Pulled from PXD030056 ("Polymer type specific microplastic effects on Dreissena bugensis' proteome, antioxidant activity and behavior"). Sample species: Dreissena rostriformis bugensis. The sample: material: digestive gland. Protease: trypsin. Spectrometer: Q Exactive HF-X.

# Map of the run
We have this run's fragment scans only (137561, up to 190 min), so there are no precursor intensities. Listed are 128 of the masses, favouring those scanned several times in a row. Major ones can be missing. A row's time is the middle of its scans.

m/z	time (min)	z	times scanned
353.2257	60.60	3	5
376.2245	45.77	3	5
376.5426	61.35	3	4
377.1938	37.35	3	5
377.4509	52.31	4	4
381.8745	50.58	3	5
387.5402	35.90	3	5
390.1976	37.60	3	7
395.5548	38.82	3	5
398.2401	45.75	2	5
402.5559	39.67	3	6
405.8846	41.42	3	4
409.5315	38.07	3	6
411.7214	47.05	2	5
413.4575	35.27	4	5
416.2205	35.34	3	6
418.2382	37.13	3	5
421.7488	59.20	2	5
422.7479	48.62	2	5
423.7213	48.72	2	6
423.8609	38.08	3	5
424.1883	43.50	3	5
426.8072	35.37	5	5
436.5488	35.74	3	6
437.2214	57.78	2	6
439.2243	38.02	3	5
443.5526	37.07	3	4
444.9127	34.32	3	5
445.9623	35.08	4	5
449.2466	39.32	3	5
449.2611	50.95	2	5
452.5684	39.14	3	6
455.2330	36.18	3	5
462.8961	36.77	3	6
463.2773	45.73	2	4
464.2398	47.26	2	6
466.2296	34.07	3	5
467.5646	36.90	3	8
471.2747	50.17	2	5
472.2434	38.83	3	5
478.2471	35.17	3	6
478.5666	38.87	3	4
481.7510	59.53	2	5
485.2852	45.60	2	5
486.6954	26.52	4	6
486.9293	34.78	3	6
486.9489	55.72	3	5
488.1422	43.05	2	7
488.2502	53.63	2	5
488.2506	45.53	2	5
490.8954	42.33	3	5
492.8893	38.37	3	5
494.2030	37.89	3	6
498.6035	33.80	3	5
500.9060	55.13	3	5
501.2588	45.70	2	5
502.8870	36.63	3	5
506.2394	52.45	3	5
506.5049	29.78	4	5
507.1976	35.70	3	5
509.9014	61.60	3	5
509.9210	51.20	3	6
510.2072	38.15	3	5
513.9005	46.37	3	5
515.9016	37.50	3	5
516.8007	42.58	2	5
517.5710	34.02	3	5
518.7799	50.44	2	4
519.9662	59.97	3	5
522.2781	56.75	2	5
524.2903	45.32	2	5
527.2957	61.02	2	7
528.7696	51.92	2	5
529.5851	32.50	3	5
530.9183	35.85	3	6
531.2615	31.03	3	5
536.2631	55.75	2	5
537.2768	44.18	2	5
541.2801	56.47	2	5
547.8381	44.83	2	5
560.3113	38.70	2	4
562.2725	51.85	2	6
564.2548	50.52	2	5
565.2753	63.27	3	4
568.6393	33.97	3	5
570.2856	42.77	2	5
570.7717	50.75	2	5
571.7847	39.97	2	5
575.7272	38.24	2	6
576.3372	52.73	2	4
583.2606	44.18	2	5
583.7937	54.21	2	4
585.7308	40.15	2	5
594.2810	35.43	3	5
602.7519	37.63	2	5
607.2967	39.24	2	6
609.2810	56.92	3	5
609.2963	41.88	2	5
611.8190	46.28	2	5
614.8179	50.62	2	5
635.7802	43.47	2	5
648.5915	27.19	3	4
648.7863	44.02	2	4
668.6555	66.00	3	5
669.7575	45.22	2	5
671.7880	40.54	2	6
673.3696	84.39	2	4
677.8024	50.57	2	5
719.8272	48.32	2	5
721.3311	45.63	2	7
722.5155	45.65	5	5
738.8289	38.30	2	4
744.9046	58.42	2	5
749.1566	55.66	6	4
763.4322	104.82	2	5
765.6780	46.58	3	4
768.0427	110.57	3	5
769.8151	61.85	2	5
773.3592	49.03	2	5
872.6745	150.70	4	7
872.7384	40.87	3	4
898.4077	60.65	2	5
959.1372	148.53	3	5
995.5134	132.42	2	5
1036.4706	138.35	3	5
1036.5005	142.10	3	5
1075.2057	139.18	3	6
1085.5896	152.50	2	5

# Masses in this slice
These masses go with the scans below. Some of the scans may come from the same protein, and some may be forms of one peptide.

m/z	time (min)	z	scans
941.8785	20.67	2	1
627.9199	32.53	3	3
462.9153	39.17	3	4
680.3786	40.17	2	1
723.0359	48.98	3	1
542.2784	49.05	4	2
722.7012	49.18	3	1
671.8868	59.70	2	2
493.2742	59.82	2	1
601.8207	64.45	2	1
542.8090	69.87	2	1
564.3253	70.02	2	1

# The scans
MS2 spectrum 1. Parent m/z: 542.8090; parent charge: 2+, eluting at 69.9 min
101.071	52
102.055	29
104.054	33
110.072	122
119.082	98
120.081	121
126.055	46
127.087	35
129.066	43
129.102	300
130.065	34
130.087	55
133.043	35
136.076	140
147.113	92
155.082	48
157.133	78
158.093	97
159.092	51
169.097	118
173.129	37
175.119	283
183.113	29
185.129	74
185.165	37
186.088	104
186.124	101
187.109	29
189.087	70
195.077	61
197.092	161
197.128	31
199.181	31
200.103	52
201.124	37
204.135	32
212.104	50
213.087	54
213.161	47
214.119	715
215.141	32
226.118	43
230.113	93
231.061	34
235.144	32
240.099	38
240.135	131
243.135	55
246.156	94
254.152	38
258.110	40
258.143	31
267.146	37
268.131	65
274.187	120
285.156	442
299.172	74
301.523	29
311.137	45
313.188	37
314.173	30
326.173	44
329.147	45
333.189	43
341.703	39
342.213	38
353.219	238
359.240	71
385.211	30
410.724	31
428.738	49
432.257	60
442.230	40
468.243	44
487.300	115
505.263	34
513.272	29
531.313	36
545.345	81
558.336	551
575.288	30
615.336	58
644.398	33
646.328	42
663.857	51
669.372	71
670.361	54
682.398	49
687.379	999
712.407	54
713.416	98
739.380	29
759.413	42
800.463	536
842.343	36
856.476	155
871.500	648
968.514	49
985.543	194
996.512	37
Peptide call: VNALEAQLAR
Match confidence: near certain, 99%
Protein: Rootletin-like coiled-coil domain-containing protein (DPMN_119769, A0A9D4GJU7, Dreissena polymorpha)
Peak labels:
101.071	Imm-Q
102.055	Imm-E
157.133	internal-AL-28
158.093	y1-17
175.119	y1
185.129	internal-AL
186.088	internal-NA
186.124	a2
197.092	b2-17
200.103	internal-AQ
214.119	b2
215.141	internal-LE-28
243.135	internal-LE
246.156	y2
267.146	b3-18
268.131	b3-17
285.156	b3
299.172	internal-NAL
311.137	internal-EAQ-18
313.188	internal-AQL
314.173	internal-ALE
329.147	internal-EAQ
342.213	y3-17
359.240	y3
385.211	internal-ALEA
442.230	internal-LEAQ
487.300	y4
558.336	y5
669.372	y6-18
687.379	y6
800.463	y7
871.500	y8
968.514	y9-17
985.543	y9

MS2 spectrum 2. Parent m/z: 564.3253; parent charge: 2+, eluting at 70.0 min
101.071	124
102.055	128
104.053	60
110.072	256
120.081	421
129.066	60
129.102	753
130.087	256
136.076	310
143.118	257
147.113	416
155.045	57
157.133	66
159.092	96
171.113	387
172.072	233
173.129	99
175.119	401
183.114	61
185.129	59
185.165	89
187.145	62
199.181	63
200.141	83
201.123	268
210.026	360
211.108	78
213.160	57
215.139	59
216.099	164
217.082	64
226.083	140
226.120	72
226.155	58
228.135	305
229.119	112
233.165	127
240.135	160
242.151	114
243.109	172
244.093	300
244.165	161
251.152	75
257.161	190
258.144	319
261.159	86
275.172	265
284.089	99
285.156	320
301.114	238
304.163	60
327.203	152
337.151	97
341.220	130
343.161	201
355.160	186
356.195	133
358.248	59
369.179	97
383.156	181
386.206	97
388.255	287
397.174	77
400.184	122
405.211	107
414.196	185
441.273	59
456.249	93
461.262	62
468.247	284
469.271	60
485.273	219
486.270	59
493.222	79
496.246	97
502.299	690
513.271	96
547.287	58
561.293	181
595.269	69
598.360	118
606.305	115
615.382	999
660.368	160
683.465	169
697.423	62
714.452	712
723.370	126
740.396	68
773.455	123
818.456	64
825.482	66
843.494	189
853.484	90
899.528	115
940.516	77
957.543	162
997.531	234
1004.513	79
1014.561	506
Peptide call: LGNEVINLQK
Match confidence: near certain, 99%
Protein: Rootletin-like coiled-coil domain-containing protein (DPMN_119769, A0A9D4GJU7, Dreissena polymorpha)
Peak labels:
101.071	Imm-Q
102.055	Imm-E
129.102	y1-18
130.087	y1-17
143.118	a2
147.113	y1
171.113	b2
172.072	internal-GN
185.165	internal-VI-28
200.141	internal-IN-28
201.123	internal-EV-28
211.108	internal-EV-18
213.160	internal-VI
216.099	internal-NE-28
226.083	internal-NE-18
228.135	internal-IN
229.119	internal-EV
242.151	internal-LQ
244.093	internal-NE
257.161	a3
258.144	y2-17
275.172	y2
285.156	b3
301.114	internal-GNE
327.203	internal-VIN
341.220	internal-INL
343.161	internal-NEV
356.195	internal-NLQ
386.206	a4
388.255	y3
397.174	b4-17
400.184	internal-GNEV
414.196	b4
456.249	internal-NEVI
485.273	y4-17
502.299	y4
513.271	b5
598.360	y5-17
615.382	y5
697.423	y6-17
714.452	y6
723.370	b7-17
740.396	b7
825.482	y7-18
843.494	y7
853.484	b8
940.516	y8-17
957.543	y8
997.531	y9-17
1014.561	y9

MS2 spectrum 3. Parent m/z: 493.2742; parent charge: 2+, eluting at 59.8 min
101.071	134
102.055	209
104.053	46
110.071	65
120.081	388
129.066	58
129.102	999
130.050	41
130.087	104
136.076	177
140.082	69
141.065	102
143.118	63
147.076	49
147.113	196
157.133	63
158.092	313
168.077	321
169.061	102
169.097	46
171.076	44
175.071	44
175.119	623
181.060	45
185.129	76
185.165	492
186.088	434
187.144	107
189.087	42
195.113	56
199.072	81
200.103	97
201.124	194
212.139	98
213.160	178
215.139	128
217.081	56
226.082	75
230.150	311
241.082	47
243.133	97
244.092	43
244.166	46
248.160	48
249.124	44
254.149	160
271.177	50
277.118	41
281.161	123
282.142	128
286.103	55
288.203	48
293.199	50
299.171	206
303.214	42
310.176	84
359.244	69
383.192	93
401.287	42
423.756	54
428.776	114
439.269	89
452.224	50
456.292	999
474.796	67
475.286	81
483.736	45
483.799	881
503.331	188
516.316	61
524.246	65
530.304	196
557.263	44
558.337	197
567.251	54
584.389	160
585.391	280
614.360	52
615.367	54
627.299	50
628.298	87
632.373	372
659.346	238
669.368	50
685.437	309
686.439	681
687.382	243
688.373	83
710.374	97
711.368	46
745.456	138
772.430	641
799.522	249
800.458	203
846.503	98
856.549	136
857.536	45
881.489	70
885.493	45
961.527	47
Compared with scan 1, this peptide measures about 99.07 Da lighter. Recurring here: scan 1's y1, y3, y5, y6 and y7. Shifted by that mass: scan 1's b3 to 186.088 (b2 here).
Peptide call: NALEAQLAR
Match confidence: very likely, 95%
Protein: Rootletin-like coiled-coil domain-containing protein (DPMN_119769, A0A9D4GJU7, Dreissena polymorpha)
Peak labels:
101.071	Imm-Q
102.055	Imm-E
158.092	a2
168.077	b2-18
169.061	b2-17
175.119	y1
186.088	b2
271.177	a3
281.161	b3-18
282.142	b3-17
299.171	b3
359.244	y3
558.337	y5
627.299	b6
669.368	y6-18
687.382	y6
800.458	y7

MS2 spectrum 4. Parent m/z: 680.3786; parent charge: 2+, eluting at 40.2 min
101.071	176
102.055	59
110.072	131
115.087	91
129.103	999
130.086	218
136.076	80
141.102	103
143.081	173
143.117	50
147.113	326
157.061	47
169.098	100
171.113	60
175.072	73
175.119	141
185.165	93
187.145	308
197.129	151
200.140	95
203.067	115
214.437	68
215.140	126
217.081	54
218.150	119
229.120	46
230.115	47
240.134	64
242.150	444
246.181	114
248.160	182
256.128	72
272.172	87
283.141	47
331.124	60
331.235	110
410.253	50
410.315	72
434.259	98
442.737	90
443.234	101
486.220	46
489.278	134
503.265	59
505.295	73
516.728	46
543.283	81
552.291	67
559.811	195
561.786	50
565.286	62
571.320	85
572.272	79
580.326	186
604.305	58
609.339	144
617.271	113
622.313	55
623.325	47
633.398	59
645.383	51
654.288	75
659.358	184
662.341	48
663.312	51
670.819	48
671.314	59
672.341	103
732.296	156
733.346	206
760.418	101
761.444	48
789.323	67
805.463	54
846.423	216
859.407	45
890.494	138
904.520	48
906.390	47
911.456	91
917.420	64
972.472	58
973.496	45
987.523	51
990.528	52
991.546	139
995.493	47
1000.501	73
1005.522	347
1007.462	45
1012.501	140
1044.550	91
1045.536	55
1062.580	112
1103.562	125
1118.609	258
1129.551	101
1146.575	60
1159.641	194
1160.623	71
Peptide call: AAVLDEQKASVTK
Match confidence: near certain, 99%
Protein: Rootletin-like coiled-coil domain-containing protein (DPMN_119769, A0A9D4GJU7, Dreissena polymorpha)
Peak labels:
101.071	Imm-Q
102.055	Imm-E
115.087	a2
129.103	y1-18
130.086	y1-17
143.081	b2
147.113	y1
242.150	b3
248.160	y2
434.259	y4
486.220	internal-LDEQ
503.265	y9(2+)
505.295	y5
559.811	y10(2+)
609.339	y11(2+)
633.398	y6
761.444	y7
890.494	y8
987.523	y9-18
1005.522	y9
1118.609	y10

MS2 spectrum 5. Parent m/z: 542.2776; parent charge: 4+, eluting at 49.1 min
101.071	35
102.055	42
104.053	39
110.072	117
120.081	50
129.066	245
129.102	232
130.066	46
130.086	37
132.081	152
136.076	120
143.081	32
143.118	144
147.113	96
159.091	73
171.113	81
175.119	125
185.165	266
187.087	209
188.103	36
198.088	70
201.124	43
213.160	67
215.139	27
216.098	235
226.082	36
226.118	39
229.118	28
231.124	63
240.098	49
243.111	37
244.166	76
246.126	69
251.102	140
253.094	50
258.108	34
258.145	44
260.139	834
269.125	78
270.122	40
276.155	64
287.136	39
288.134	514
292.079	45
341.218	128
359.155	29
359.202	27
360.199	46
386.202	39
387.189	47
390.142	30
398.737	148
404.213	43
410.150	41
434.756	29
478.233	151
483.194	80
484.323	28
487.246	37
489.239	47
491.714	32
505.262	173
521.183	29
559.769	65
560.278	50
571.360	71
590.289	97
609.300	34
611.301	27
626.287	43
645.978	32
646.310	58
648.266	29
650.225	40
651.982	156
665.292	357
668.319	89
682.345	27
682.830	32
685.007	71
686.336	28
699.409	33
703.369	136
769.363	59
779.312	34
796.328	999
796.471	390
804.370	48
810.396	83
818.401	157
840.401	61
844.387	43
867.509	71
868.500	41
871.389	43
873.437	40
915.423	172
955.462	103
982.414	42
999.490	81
Peptide call: LVEENRDNIKHDLTEANR
Match confidence: near certain, 99%
Protein: Rootletin-like coiled-coil domain-containing protein (DPMN_119769, A0A9D4GJU7, Dreissena polymorpha)
Peak labels:
102.055	Imm-E
110.072	Imm-H
175.119	y1
185.165	a2
213.160	b2
287.136	y5-17(2+)
360.199	y3
478.233	y8(2+)
489.239	y4
590.289	y5
651.982	y16(3+)
685.007	y17(3+)
703.369	y6
818.401	y7
955.462	y8

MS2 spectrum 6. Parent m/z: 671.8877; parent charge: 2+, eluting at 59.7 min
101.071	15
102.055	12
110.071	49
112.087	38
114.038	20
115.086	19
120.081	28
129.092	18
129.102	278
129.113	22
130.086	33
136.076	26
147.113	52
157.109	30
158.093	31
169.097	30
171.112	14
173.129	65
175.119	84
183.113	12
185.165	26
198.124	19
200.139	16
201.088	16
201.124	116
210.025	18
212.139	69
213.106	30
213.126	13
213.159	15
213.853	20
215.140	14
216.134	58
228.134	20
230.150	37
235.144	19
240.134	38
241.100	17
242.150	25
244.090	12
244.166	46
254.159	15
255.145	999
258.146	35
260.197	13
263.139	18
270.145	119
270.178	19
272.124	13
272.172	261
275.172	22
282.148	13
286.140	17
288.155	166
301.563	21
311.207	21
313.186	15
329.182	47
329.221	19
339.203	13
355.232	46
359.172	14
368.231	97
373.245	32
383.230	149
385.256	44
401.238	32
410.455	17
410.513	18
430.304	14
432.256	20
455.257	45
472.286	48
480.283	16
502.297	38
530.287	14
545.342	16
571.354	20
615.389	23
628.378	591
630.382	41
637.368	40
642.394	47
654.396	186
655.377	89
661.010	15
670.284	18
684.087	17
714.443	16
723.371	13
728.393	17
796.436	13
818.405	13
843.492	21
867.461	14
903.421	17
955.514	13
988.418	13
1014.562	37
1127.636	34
Compared with scan 2, the neutral mass is about 215.12 Da heavier. Shared peaks include that scan's y1, y2, y4, y5, y6, y7 and y9. Shifted by that mass: scan 2's b5 to 728.393 (b7 here), b7 to 955.514 (b9 here).
Peptide call: SKLGNEVINLQK
Match confidence: near certain, 99%
Protein: Rootletin-like coiled-coil domain-containing protein (DPMN_119769, A0A9D4GJU7, Dreissena polymorpha)
Peak labels:
101.071	Imm-Q
102.055	Imm-E
129.102	y1-18
130.086	y1-17
147.113	y1
198.124	b2-18
216.134	b2
258.146	y2-17
275.172	y2
311.207	b3-18
329.221	b3
368.231	b4-18
502.297	y4
615.389	y5
628.378	y11(2+)
714.443	y6
728.393	b7
843.492	y7
955.514	b9
1014.562	y9
1127.636	y10

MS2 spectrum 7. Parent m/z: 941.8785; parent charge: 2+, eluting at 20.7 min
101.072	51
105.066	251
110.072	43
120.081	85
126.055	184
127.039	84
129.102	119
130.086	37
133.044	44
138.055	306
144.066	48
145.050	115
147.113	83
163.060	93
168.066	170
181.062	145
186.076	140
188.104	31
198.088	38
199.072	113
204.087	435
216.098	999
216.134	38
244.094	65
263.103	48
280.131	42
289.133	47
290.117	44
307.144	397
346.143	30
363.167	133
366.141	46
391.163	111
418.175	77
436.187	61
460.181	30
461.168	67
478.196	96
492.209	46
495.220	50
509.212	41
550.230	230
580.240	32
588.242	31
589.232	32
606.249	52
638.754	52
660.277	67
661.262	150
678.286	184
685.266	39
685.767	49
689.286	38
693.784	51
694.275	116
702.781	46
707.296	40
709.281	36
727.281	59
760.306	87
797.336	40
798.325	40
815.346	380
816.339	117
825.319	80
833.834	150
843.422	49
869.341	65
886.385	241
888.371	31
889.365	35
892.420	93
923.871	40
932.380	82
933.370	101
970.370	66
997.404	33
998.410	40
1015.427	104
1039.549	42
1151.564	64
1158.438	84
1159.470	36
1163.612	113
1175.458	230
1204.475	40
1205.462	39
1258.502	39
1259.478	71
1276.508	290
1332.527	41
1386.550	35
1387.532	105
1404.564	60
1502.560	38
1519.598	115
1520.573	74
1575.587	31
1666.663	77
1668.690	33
Peptide call: SQFDQTC[Carbamidomethyl]EAHQNEC[Carbamidomethyl]K via the M+1 peak
Match confidence: near certain, 99%
Protein: Rootletin-like coiled-coil domain-containing protein (DPMN_119769, A0A9D4GJU7, Dreissena polymorpha)
Peak labels:
101.072	Imm-Q
110.072	Imm-H
120.081	Imm-F
129.102	y1-18
130.086	y1-17
133.044	Imm-C(cam)
147.113	y1
188.104	a2
198.088	b2-18
199.072	b2-17
216.098	b2
244.094	internal-DQ
263.103	internal-FD
289.133	y2-18
290.117	y2-17
307.144	y2
346.143	b3-17
363.167	b3
391.163	internal-QFD
418.175	y3-18
436.187	y3
460.181	b4-18
461.168	b4-17
478.196	b4
492.209	internal-FDQT
509.212	internal-HQNE
550.230	y4
589.232	b5-17
606.249	b5
638.754	y10(2+)
660.277	y5-18
661.262	y5-17
678.286	y5
689.286	b6-18
693.784	y11-18(2+)
694.275	y11-17(2+)
702.781	y11(2+)
707.296	b6
760.306	y12(2+)
797.336	y6-18
798.325	y6-17
815.346	y6
825.319	y13-17(2+)
833.834	y13(2+)
886.385	y7
932.380	p-18(2+)
997.404	y8-18
998.410	y8-17
1015.427	y8
1158.438	y9-17
1175.458	y9
1204.475	b10
1258.502	y10-18
1259.478	y10-17
1276.508	y10
1332.527	b11
1386.550	y11-18
1387.532	y11-17
1404.564	y11
1502.560	y12-17
1519.598	y12
1666.663	y13

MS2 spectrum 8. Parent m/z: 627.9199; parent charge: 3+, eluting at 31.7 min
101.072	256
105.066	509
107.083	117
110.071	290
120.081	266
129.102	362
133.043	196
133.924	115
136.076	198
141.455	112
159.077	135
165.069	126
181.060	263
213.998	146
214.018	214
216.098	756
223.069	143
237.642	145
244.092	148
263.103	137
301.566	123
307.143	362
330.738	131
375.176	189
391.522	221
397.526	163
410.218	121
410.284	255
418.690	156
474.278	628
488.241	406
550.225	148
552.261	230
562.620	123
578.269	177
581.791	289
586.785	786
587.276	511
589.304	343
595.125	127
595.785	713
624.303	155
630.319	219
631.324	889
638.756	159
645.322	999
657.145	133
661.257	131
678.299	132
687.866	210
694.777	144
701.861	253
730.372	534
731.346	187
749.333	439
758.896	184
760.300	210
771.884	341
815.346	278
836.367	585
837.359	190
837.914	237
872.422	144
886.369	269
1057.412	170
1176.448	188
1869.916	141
Peptide call: SQFDQTC[Carbamidomethyl]EAHQNEC[Carbamidomethyl]K
Match confidence: near certain, 99%
Protein: Rootletin-like coiled-coil domain-containing protein (DPMN_119769, A0A9D4GJU7, Dreissena polymorpha)
Peak labels:
101.072	Imm-Q
110.071	Imm-H
120.081	Imm-F
129.102	y1-18
133.043	Imm-C(cam)
216.098	b2
307.143	y2
550.225	y4
638.756	y10(2+)
661.257	y5-17
760.300	y12(2+)
815.346	y6

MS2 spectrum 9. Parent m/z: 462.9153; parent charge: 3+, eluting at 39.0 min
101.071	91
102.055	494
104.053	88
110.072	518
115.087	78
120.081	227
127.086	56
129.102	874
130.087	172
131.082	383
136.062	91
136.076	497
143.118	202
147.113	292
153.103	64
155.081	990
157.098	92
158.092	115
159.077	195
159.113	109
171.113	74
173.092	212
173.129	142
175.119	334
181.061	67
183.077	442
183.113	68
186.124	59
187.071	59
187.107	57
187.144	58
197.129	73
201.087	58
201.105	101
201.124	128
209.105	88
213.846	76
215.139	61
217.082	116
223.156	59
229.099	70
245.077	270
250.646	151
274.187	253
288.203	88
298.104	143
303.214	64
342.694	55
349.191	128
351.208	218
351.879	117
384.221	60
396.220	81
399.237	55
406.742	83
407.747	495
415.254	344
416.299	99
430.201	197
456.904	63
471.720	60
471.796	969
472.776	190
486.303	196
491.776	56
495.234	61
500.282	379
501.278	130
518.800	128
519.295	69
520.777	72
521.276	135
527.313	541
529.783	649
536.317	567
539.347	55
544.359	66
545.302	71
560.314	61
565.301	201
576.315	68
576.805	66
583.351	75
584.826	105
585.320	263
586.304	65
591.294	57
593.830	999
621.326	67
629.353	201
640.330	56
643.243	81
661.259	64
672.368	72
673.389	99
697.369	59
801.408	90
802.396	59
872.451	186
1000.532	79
Peptide call: EADELREQLRK
Match confidence: near certain, 99%
Protein: Rootletin-like coiled-coil domain-containing protein (DPMN_119769, A0A9D4GJU7, Dreissena polymorpha)
Peak labels:
101.071	Imm-Q
102.055	a1
129.102	y1-18
130.087	y1-17
147.113	y1
173.092	a2
183.077	b2-18
201.087	b2
298.104	b3-18
303.214	y2
396.220	y9(3+)
399.237	internal-ELR
406.742	y6-17(2+)
415.254	y6(2+)
416.299	y3
471.796	y7(2+)
527.313	y8-18(2+)
536.317	y8(2+)
544.359	y4
584.826	y9-18(2+)
585.320	y9-17(2+)
593.830	y9(2+)
629.353	y10(2+)

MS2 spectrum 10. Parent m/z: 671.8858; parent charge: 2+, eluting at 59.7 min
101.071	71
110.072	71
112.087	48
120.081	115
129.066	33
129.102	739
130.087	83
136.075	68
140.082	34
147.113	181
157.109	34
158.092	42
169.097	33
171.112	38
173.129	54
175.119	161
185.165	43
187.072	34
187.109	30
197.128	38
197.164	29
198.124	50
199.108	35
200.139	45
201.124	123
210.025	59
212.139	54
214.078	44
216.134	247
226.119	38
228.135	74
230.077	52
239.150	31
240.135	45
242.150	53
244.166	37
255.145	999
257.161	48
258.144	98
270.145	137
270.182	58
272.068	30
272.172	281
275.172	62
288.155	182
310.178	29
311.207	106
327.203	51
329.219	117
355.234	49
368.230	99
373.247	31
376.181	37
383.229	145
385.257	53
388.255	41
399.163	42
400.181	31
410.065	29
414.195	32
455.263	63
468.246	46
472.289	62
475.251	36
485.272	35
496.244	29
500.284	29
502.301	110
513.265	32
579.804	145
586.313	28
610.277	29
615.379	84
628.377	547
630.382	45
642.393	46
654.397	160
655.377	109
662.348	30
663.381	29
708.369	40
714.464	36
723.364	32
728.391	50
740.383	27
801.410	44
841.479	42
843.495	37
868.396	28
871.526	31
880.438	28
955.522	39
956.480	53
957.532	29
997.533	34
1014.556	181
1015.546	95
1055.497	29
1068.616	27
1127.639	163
The same precursor as scan 6 and at about the same time. Shared peaks include that scan's y1, y2, y4, y5, y7, y9, y10 and y11(2+).
Peptide call: SKLGNEVINLQK
Match confidence: near certain, 99%
Protein: Rootletin-like coiled-coil domain-containing protein (DPMN_119769, A0A9D4GJU7, Dreissena polymorpha)
Peak labels:
101.071	Imm-Q
129.102	y1-18
130.087	y1-17
147.113	y1
198.124	b2-18
199.108	b2-17
216.134	b2
257.161	y2-18
258.144	y2-17
275.172	y2
311.207	b3-18
327.203	internal-VIN
329.219	b3
368.230	b4-18
388.255	y3
400.181	internal-GNEV
414.195	internal-LGNE
472.289	a5
485.272	y4-17
500.284	b5
502.301	y4
615.379	y5
628.377	y11(2+)
663.381	p-17(2+)
714.464	y6
728.391	b7
841.479	b8
843.495	y7
955.522	b9
957.532	y8
997.533	y9-17
1014.556	y9
1068.616	b10
1127.639	y10

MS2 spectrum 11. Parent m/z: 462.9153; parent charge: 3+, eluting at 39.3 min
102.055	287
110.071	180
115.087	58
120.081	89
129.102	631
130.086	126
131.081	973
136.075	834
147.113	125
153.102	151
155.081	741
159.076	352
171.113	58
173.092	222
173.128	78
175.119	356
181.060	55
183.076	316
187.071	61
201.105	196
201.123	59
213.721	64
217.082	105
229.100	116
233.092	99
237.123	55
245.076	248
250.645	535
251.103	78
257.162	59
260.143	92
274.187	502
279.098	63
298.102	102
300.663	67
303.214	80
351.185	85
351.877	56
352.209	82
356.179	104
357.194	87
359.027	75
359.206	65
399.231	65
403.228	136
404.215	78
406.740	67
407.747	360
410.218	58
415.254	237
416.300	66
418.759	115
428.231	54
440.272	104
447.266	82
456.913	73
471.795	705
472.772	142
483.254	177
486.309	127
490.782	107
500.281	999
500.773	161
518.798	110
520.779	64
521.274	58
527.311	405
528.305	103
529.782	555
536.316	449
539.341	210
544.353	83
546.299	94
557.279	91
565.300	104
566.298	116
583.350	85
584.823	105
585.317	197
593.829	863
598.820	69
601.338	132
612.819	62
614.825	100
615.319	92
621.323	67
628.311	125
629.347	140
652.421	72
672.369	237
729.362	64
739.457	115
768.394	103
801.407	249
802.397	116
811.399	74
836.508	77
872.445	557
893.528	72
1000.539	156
The same precursor as scan 9 and at about the same time. The peaks in common include that scan's y2, y3, y4, y6(2+), y7(2+), y8(2+), y9(2+) and y10(2+).
Peptide call: EADELREQLRK
Match confidence: near certain, 99%
Protein: Rootletin-like coiled-coil domain-containing protein (DPMN_119769, A0A9D4GJU7, Dreissena polymorpha)
Peak labels:
102.055	a1
129.102	y1-18
130.086	y1-17
147.113	y1
173.092	a2
183.076	b2-18
298.102	b3-18
303.214	y2
406.740	y6-17(2+)
415.254	y6(2+)
416.300	y3
456.913	p-18(3+)
471.795	y7(2+)
527.311	y8-18(2+)
536.316	y8(2+)
544.353	y4
584.823	y9-18(2+)
585.317	y9-17(2+)
593.829	y9(2+)
629.347	y10(2+)

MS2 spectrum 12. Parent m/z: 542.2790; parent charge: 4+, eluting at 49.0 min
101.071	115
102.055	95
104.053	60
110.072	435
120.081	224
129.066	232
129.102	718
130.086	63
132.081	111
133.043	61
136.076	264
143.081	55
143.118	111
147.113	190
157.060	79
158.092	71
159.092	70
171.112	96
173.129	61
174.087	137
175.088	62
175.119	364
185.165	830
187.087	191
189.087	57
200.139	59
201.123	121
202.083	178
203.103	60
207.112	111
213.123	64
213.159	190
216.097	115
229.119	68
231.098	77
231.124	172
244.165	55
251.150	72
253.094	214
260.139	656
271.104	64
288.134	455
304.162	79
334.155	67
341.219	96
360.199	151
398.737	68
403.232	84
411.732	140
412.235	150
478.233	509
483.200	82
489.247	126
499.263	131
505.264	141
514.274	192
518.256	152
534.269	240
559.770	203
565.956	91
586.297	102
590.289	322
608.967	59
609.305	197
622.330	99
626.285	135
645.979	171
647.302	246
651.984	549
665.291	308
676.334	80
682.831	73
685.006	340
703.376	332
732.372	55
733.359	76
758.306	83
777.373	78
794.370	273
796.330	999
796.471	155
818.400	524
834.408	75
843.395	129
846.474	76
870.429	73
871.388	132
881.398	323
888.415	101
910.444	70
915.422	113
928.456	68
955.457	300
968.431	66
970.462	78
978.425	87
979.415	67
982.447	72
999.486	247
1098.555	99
Same precursor as scan 5 and at about the same time. Recurring here: that scan's y4, y5, y6, y7, y8, y8(2+), y16(3+) and y17(3+).
Peptide call: LVEENRDNIKHDLTEANR
Match confidence: near certain, 99%
Protein: Rootletin-like coiled-coil domain-containing protein (DPMN_119769, A0A9D4GJU7, Dreissena polymorpha)
Peak labels:
102.055	Imm-E
110.072	Imm-H
158.092	y1-17
175.119	y1
185.165	a2
213.159	b2
360.199	y3
478.233	y8(2+)
489.247	y4
499.263	internal-RDNI
565.956	y14(3+)
590.289	y5
608.967	y15(3+)
651.984	y16(3+)
685.006	y17(3+)
703.376	y6
732.372	b12(2+)
818.400	y7
955.457	y8
970.462	b8

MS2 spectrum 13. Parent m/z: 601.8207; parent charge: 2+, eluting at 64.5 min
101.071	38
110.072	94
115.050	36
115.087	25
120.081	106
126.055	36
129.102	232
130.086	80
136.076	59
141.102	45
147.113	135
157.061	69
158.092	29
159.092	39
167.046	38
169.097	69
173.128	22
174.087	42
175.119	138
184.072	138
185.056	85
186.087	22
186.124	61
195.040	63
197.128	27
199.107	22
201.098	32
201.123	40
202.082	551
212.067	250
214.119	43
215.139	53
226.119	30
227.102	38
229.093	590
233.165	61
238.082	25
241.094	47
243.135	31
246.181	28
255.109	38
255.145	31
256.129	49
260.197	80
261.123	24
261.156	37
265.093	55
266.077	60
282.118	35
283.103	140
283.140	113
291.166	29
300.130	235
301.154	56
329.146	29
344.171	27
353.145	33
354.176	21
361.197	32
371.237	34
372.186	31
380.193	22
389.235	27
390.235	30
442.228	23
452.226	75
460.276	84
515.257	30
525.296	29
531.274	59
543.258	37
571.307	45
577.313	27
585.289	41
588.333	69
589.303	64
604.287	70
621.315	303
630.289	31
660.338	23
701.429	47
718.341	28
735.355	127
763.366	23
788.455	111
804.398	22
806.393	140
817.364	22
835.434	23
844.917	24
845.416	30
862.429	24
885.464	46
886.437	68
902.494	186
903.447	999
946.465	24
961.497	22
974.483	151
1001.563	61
Peptide call: SNVNSLQAELK
Match confidence: near certain, 99%
Protein: Rootletin-like coiled-coil domain-containing protein (DPMN_119769, A0A9D4GJU7, Dreissena polymorpha)
Peak labels:
101.071	Imm-Q
129.102	y1-18
130.086	y1-17
147.113	y1
174.087	a2
184.072	b2-18
185.056	b2-17
202.082	b2
260.197	y2
283.140	b3-18
301.154	b3
329.146	internal-QAE
389.235	y3
442.228	internal-LQAE
460.276	y4
571.307	y5-17
588.333	y5
788.455	y7
885.464	y8-17
902.494	y8
1001.563	y9

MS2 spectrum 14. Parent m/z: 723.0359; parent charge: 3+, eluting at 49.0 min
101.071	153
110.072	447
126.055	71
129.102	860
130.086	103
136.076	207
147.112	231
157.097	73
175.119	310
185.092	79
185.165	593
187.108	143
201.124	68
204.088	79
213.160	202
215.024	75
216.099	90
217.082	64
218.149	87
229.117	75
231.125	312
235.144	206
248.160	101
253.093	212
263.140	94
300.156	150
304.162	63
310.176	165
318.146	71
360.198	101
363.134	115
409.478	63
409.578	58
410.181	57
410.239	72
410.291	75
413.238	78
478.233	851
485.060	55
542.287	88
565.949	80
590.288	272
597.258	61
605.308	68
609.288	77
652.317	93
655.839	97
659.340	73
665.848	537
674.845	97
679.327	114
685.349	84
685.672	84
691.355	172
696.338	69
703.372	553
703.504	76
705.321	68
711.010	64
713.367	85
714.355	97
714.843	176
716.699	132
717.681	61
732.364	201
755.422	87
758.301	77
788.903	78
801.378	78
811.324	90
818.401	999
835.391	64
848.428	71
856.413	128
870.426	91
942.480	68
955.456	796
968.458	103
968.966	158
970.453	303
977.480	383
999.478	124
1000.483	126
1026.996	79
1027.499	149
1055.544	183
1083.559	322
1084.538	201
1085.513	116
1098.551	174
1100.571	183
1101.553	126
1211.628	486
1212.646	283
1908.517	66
Peptide call: LVEENRDNIKHDLTEANR via the M+1 peak
Match confidence: near certain, 99%
Protein: Rootletin-like coiled-coil domain-containing protein (DPMN_119769, A0A9D4GJU7, Dreissena polymorpha)
Peak labels:
110.072	Imm-H
175.119	y1
185.165	a2
201.124	internal-VE-28
213.160	b2
229.117	internal-VE
253.093	internal-HD
360.198	y3
478.233	y8(2+)
542.287	y9(2+)
590.288	y5
655.839	y11(2+)
665.848	b11-18(2+)
674.845	b11(2+)
685.349	y6-18
703.372	y6
713.367	y12(2+)
716.699	p-18(3+)
732.364	b12(2+)
788.903	b13(2+)
801.378	y7-17
818.401	y7
848.428	y14(2+)
856.413	b7
955.456	y8
968.458	y16-18(2+)
968.966	y16-17(2+)
970.453	b8
977.480	y16(2+)
1026.996	y17(2+)
1027.499	y17(2+) 13C
1055.544	a9
1083.559	b9
1211.628	b10

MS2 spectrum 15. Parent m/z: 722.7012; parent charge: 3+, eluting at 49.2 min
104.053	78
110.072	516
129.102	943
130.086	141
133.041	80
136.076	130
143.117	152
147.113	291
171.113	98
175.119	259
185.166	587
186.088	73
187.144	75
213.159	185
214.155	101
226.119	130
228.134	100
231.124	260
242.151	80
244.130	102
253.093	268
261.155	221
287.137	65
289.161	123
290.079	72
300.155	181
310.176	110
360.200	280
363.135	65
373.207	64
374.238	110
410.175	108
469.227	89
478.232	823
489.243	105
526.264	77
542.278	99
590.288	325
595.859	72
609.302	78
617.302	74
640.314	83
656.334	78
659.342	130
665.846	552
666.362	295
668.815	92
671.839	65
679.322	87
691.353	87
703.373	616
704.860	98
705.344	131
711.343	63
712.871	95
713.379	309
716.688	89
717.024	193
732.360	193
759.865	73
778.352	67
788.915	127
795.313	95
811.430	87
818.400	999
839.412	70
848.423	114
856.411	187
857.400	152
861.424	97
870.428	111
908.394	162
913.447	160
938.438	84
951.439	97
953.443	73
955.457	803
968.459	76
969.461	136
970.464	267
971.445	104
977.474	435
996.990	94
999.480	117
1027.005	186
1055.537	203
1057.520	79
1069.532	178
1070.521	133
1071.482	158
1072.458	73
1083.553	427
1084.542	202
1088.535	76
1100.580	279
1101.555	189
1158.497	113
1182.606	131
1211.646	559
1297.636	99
Same neutral mass as scan 5, in a different charge state and at about the same time. The peaks in common include scan 5's y1, y3, y4, y5, y6, y7, y8 and y8(2+).
Peptide call: LVEENRDNIKHDLTEANR
Match confidence: near certain, 99%
Protein: Rootletin-like coiled-coil domain-containing protein (DPMN_119769, A0A9D4GJU7, Dreissena polymorpha)
Peak labels:
110.072	Imm-H
175.119	y1
185.166	a2
186.088	internal-AN
213.159	b2
228.134	internal-NI
253.093	internal-HD
287.137	y5-17(2+)
289.161	y2
360.200	y3
469.227	y8-18(2+)
478.232	y8(2+)
489.243	y4
542.278	b9(2+)
590.288	y5
665.846	b11-18(2+)
703.373	y6
716.688	p-18(3+)
717.024	p-17(3+)
732.360	b12(2+)
788.915	b13(2+)
818.400	y7
839.412	y14-18(2+)
848.423	y14(2+)
856.411	b7
938.438	y8-17
953.443	b8-17
955.457	y8
968.459	y16-18(2+)
970.464	b8
977.474	y16(2+)
1027.005	y17(2+)
1083.553	b9
1211.646	b10

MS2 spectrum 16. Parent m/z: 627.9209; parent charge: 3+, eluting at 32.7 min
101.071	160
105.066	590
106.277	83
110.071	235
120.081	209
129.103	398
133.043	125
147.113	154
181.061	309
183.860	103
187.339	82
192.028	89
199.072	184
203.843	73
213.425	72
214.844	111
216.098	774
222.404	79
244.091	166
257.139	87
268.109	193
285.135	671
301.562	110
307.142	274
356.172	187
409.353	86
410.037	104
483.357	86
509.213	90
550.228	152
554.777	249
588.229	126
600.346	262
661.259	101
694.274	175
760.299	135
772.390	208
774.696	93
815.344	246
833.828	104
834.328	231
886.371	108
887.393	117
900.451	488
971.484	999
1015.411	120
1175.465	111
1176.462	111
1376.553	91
The same precursor as scan 8. Recurring here: that scan's b2, y2, y4, y6 and y12(2+).
Peptide call: SQFDQTC[Carbamidomethyl]EAHQNEC[Carbamidomethyl]K
Match confidence: near certain, 99%
Protein: Rootletin-like coiled-coil domain-containing protein (DPMN_119769, A0A9D4GJU7, Dreissena polymorpha)
Peak labels:
101.071	Imm-Q
110.071	Imm-H
120.081	Imm-F
129.103	y1-18
133.043	Imm-C(cam)
147.113	y1
199.072	b2-17
216.098	b2
307.142	y2
550.228	y4
588.229	y9(2+)
661.259	y5-17
694.274	y11-17(2+)
760.299	y12(2+)
815.344	y6
833.828	y13(2+)
886.371	y7
1015.411	y8
1175.465	y9
1176.462	y9 13C
Likely interfering peptide: FHAQTVENGPR, 2+, precursor 628.31. Ions: b2 285.135, b3 356.172, y7 772.390, y8 900.451, y9 971.484

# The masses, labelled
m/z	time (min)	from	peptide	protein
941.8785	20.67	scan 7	SQFDQTC[Carbamidomethyl]EAHQNEC[Carbamidomethyl]K via the M+1 peak	Rootletin-like coiled-coil domain-containing protein (A0A9D4GJU7)
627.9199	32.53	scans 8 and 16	SQFDQTC[Carbamidomethyl]EAHQNEC[Carbamidomethyl]K	Rootletin-like coiled-coil domain-containing protein (A0A9D4GJU7)
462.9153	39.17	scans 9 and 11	EADELREQLRK	Rootletin-like coiled-coil domain-containing protein (A0A9D4GJU7)
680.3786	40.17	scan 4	AAVLDEQKASVTK	Rootletin-like coiled-coil domain-containing protein (A0A9D4GJU7)
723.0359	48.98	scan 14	LVEENRDNIKHDLTEANR via the M+1 peak	Rootletin-like coiled-coil domain-containing protein (A0A9D4GJU7)
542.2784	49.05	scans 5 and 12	LVEENRDNIKHDLTEANR	Rootletin-like coiled-coil domain-containing protein (A0A9D4GJU7)
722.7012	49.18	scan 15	LVEENRDNIKHDLTEANR	Rootletin-like coiled-coil domain-containing protein (A0A9D4GJU7)
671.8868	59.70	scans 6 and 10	SKLGNEVINLQK	Rootletin-like coiled-coil domain-containing protein (A0A9D4GJU7)
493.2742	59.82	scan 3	NALEAQLAR	Rootletin-like coiled-coil domain-containing protein (A0A9D4GJU7)
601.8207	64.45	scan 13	SNVNSLQAELK	Rootletin-like coiled-coil domain-containing protein (A0A9D4GJU7)
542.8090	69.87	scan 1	VNALEAQLAR	Rootletin-like coiled-coil domain-containing protein (A0A9D4GJU7)
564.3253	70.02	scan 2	LGNEVINLQK	Rootletin-like coiled-coil domain-containing protein (A0A9D4GJU7)

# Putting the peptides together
- Scans 1, 2, 3, 4, 5, 6, 7, 8, 9, 10, 11, 12, 13, 14, 15 and 16: 9 peptides of Rootletin-like coiled-coil domain-containing protein (DPMN_119769, A0A9D4GJU7, Dreissena polymorpha). These scans cover residues 1018-1028, 1032-1046, 1075-1092, 1096-1106, 1157-1169, 1207-1218 and 1322-1331 of its 1638 residues.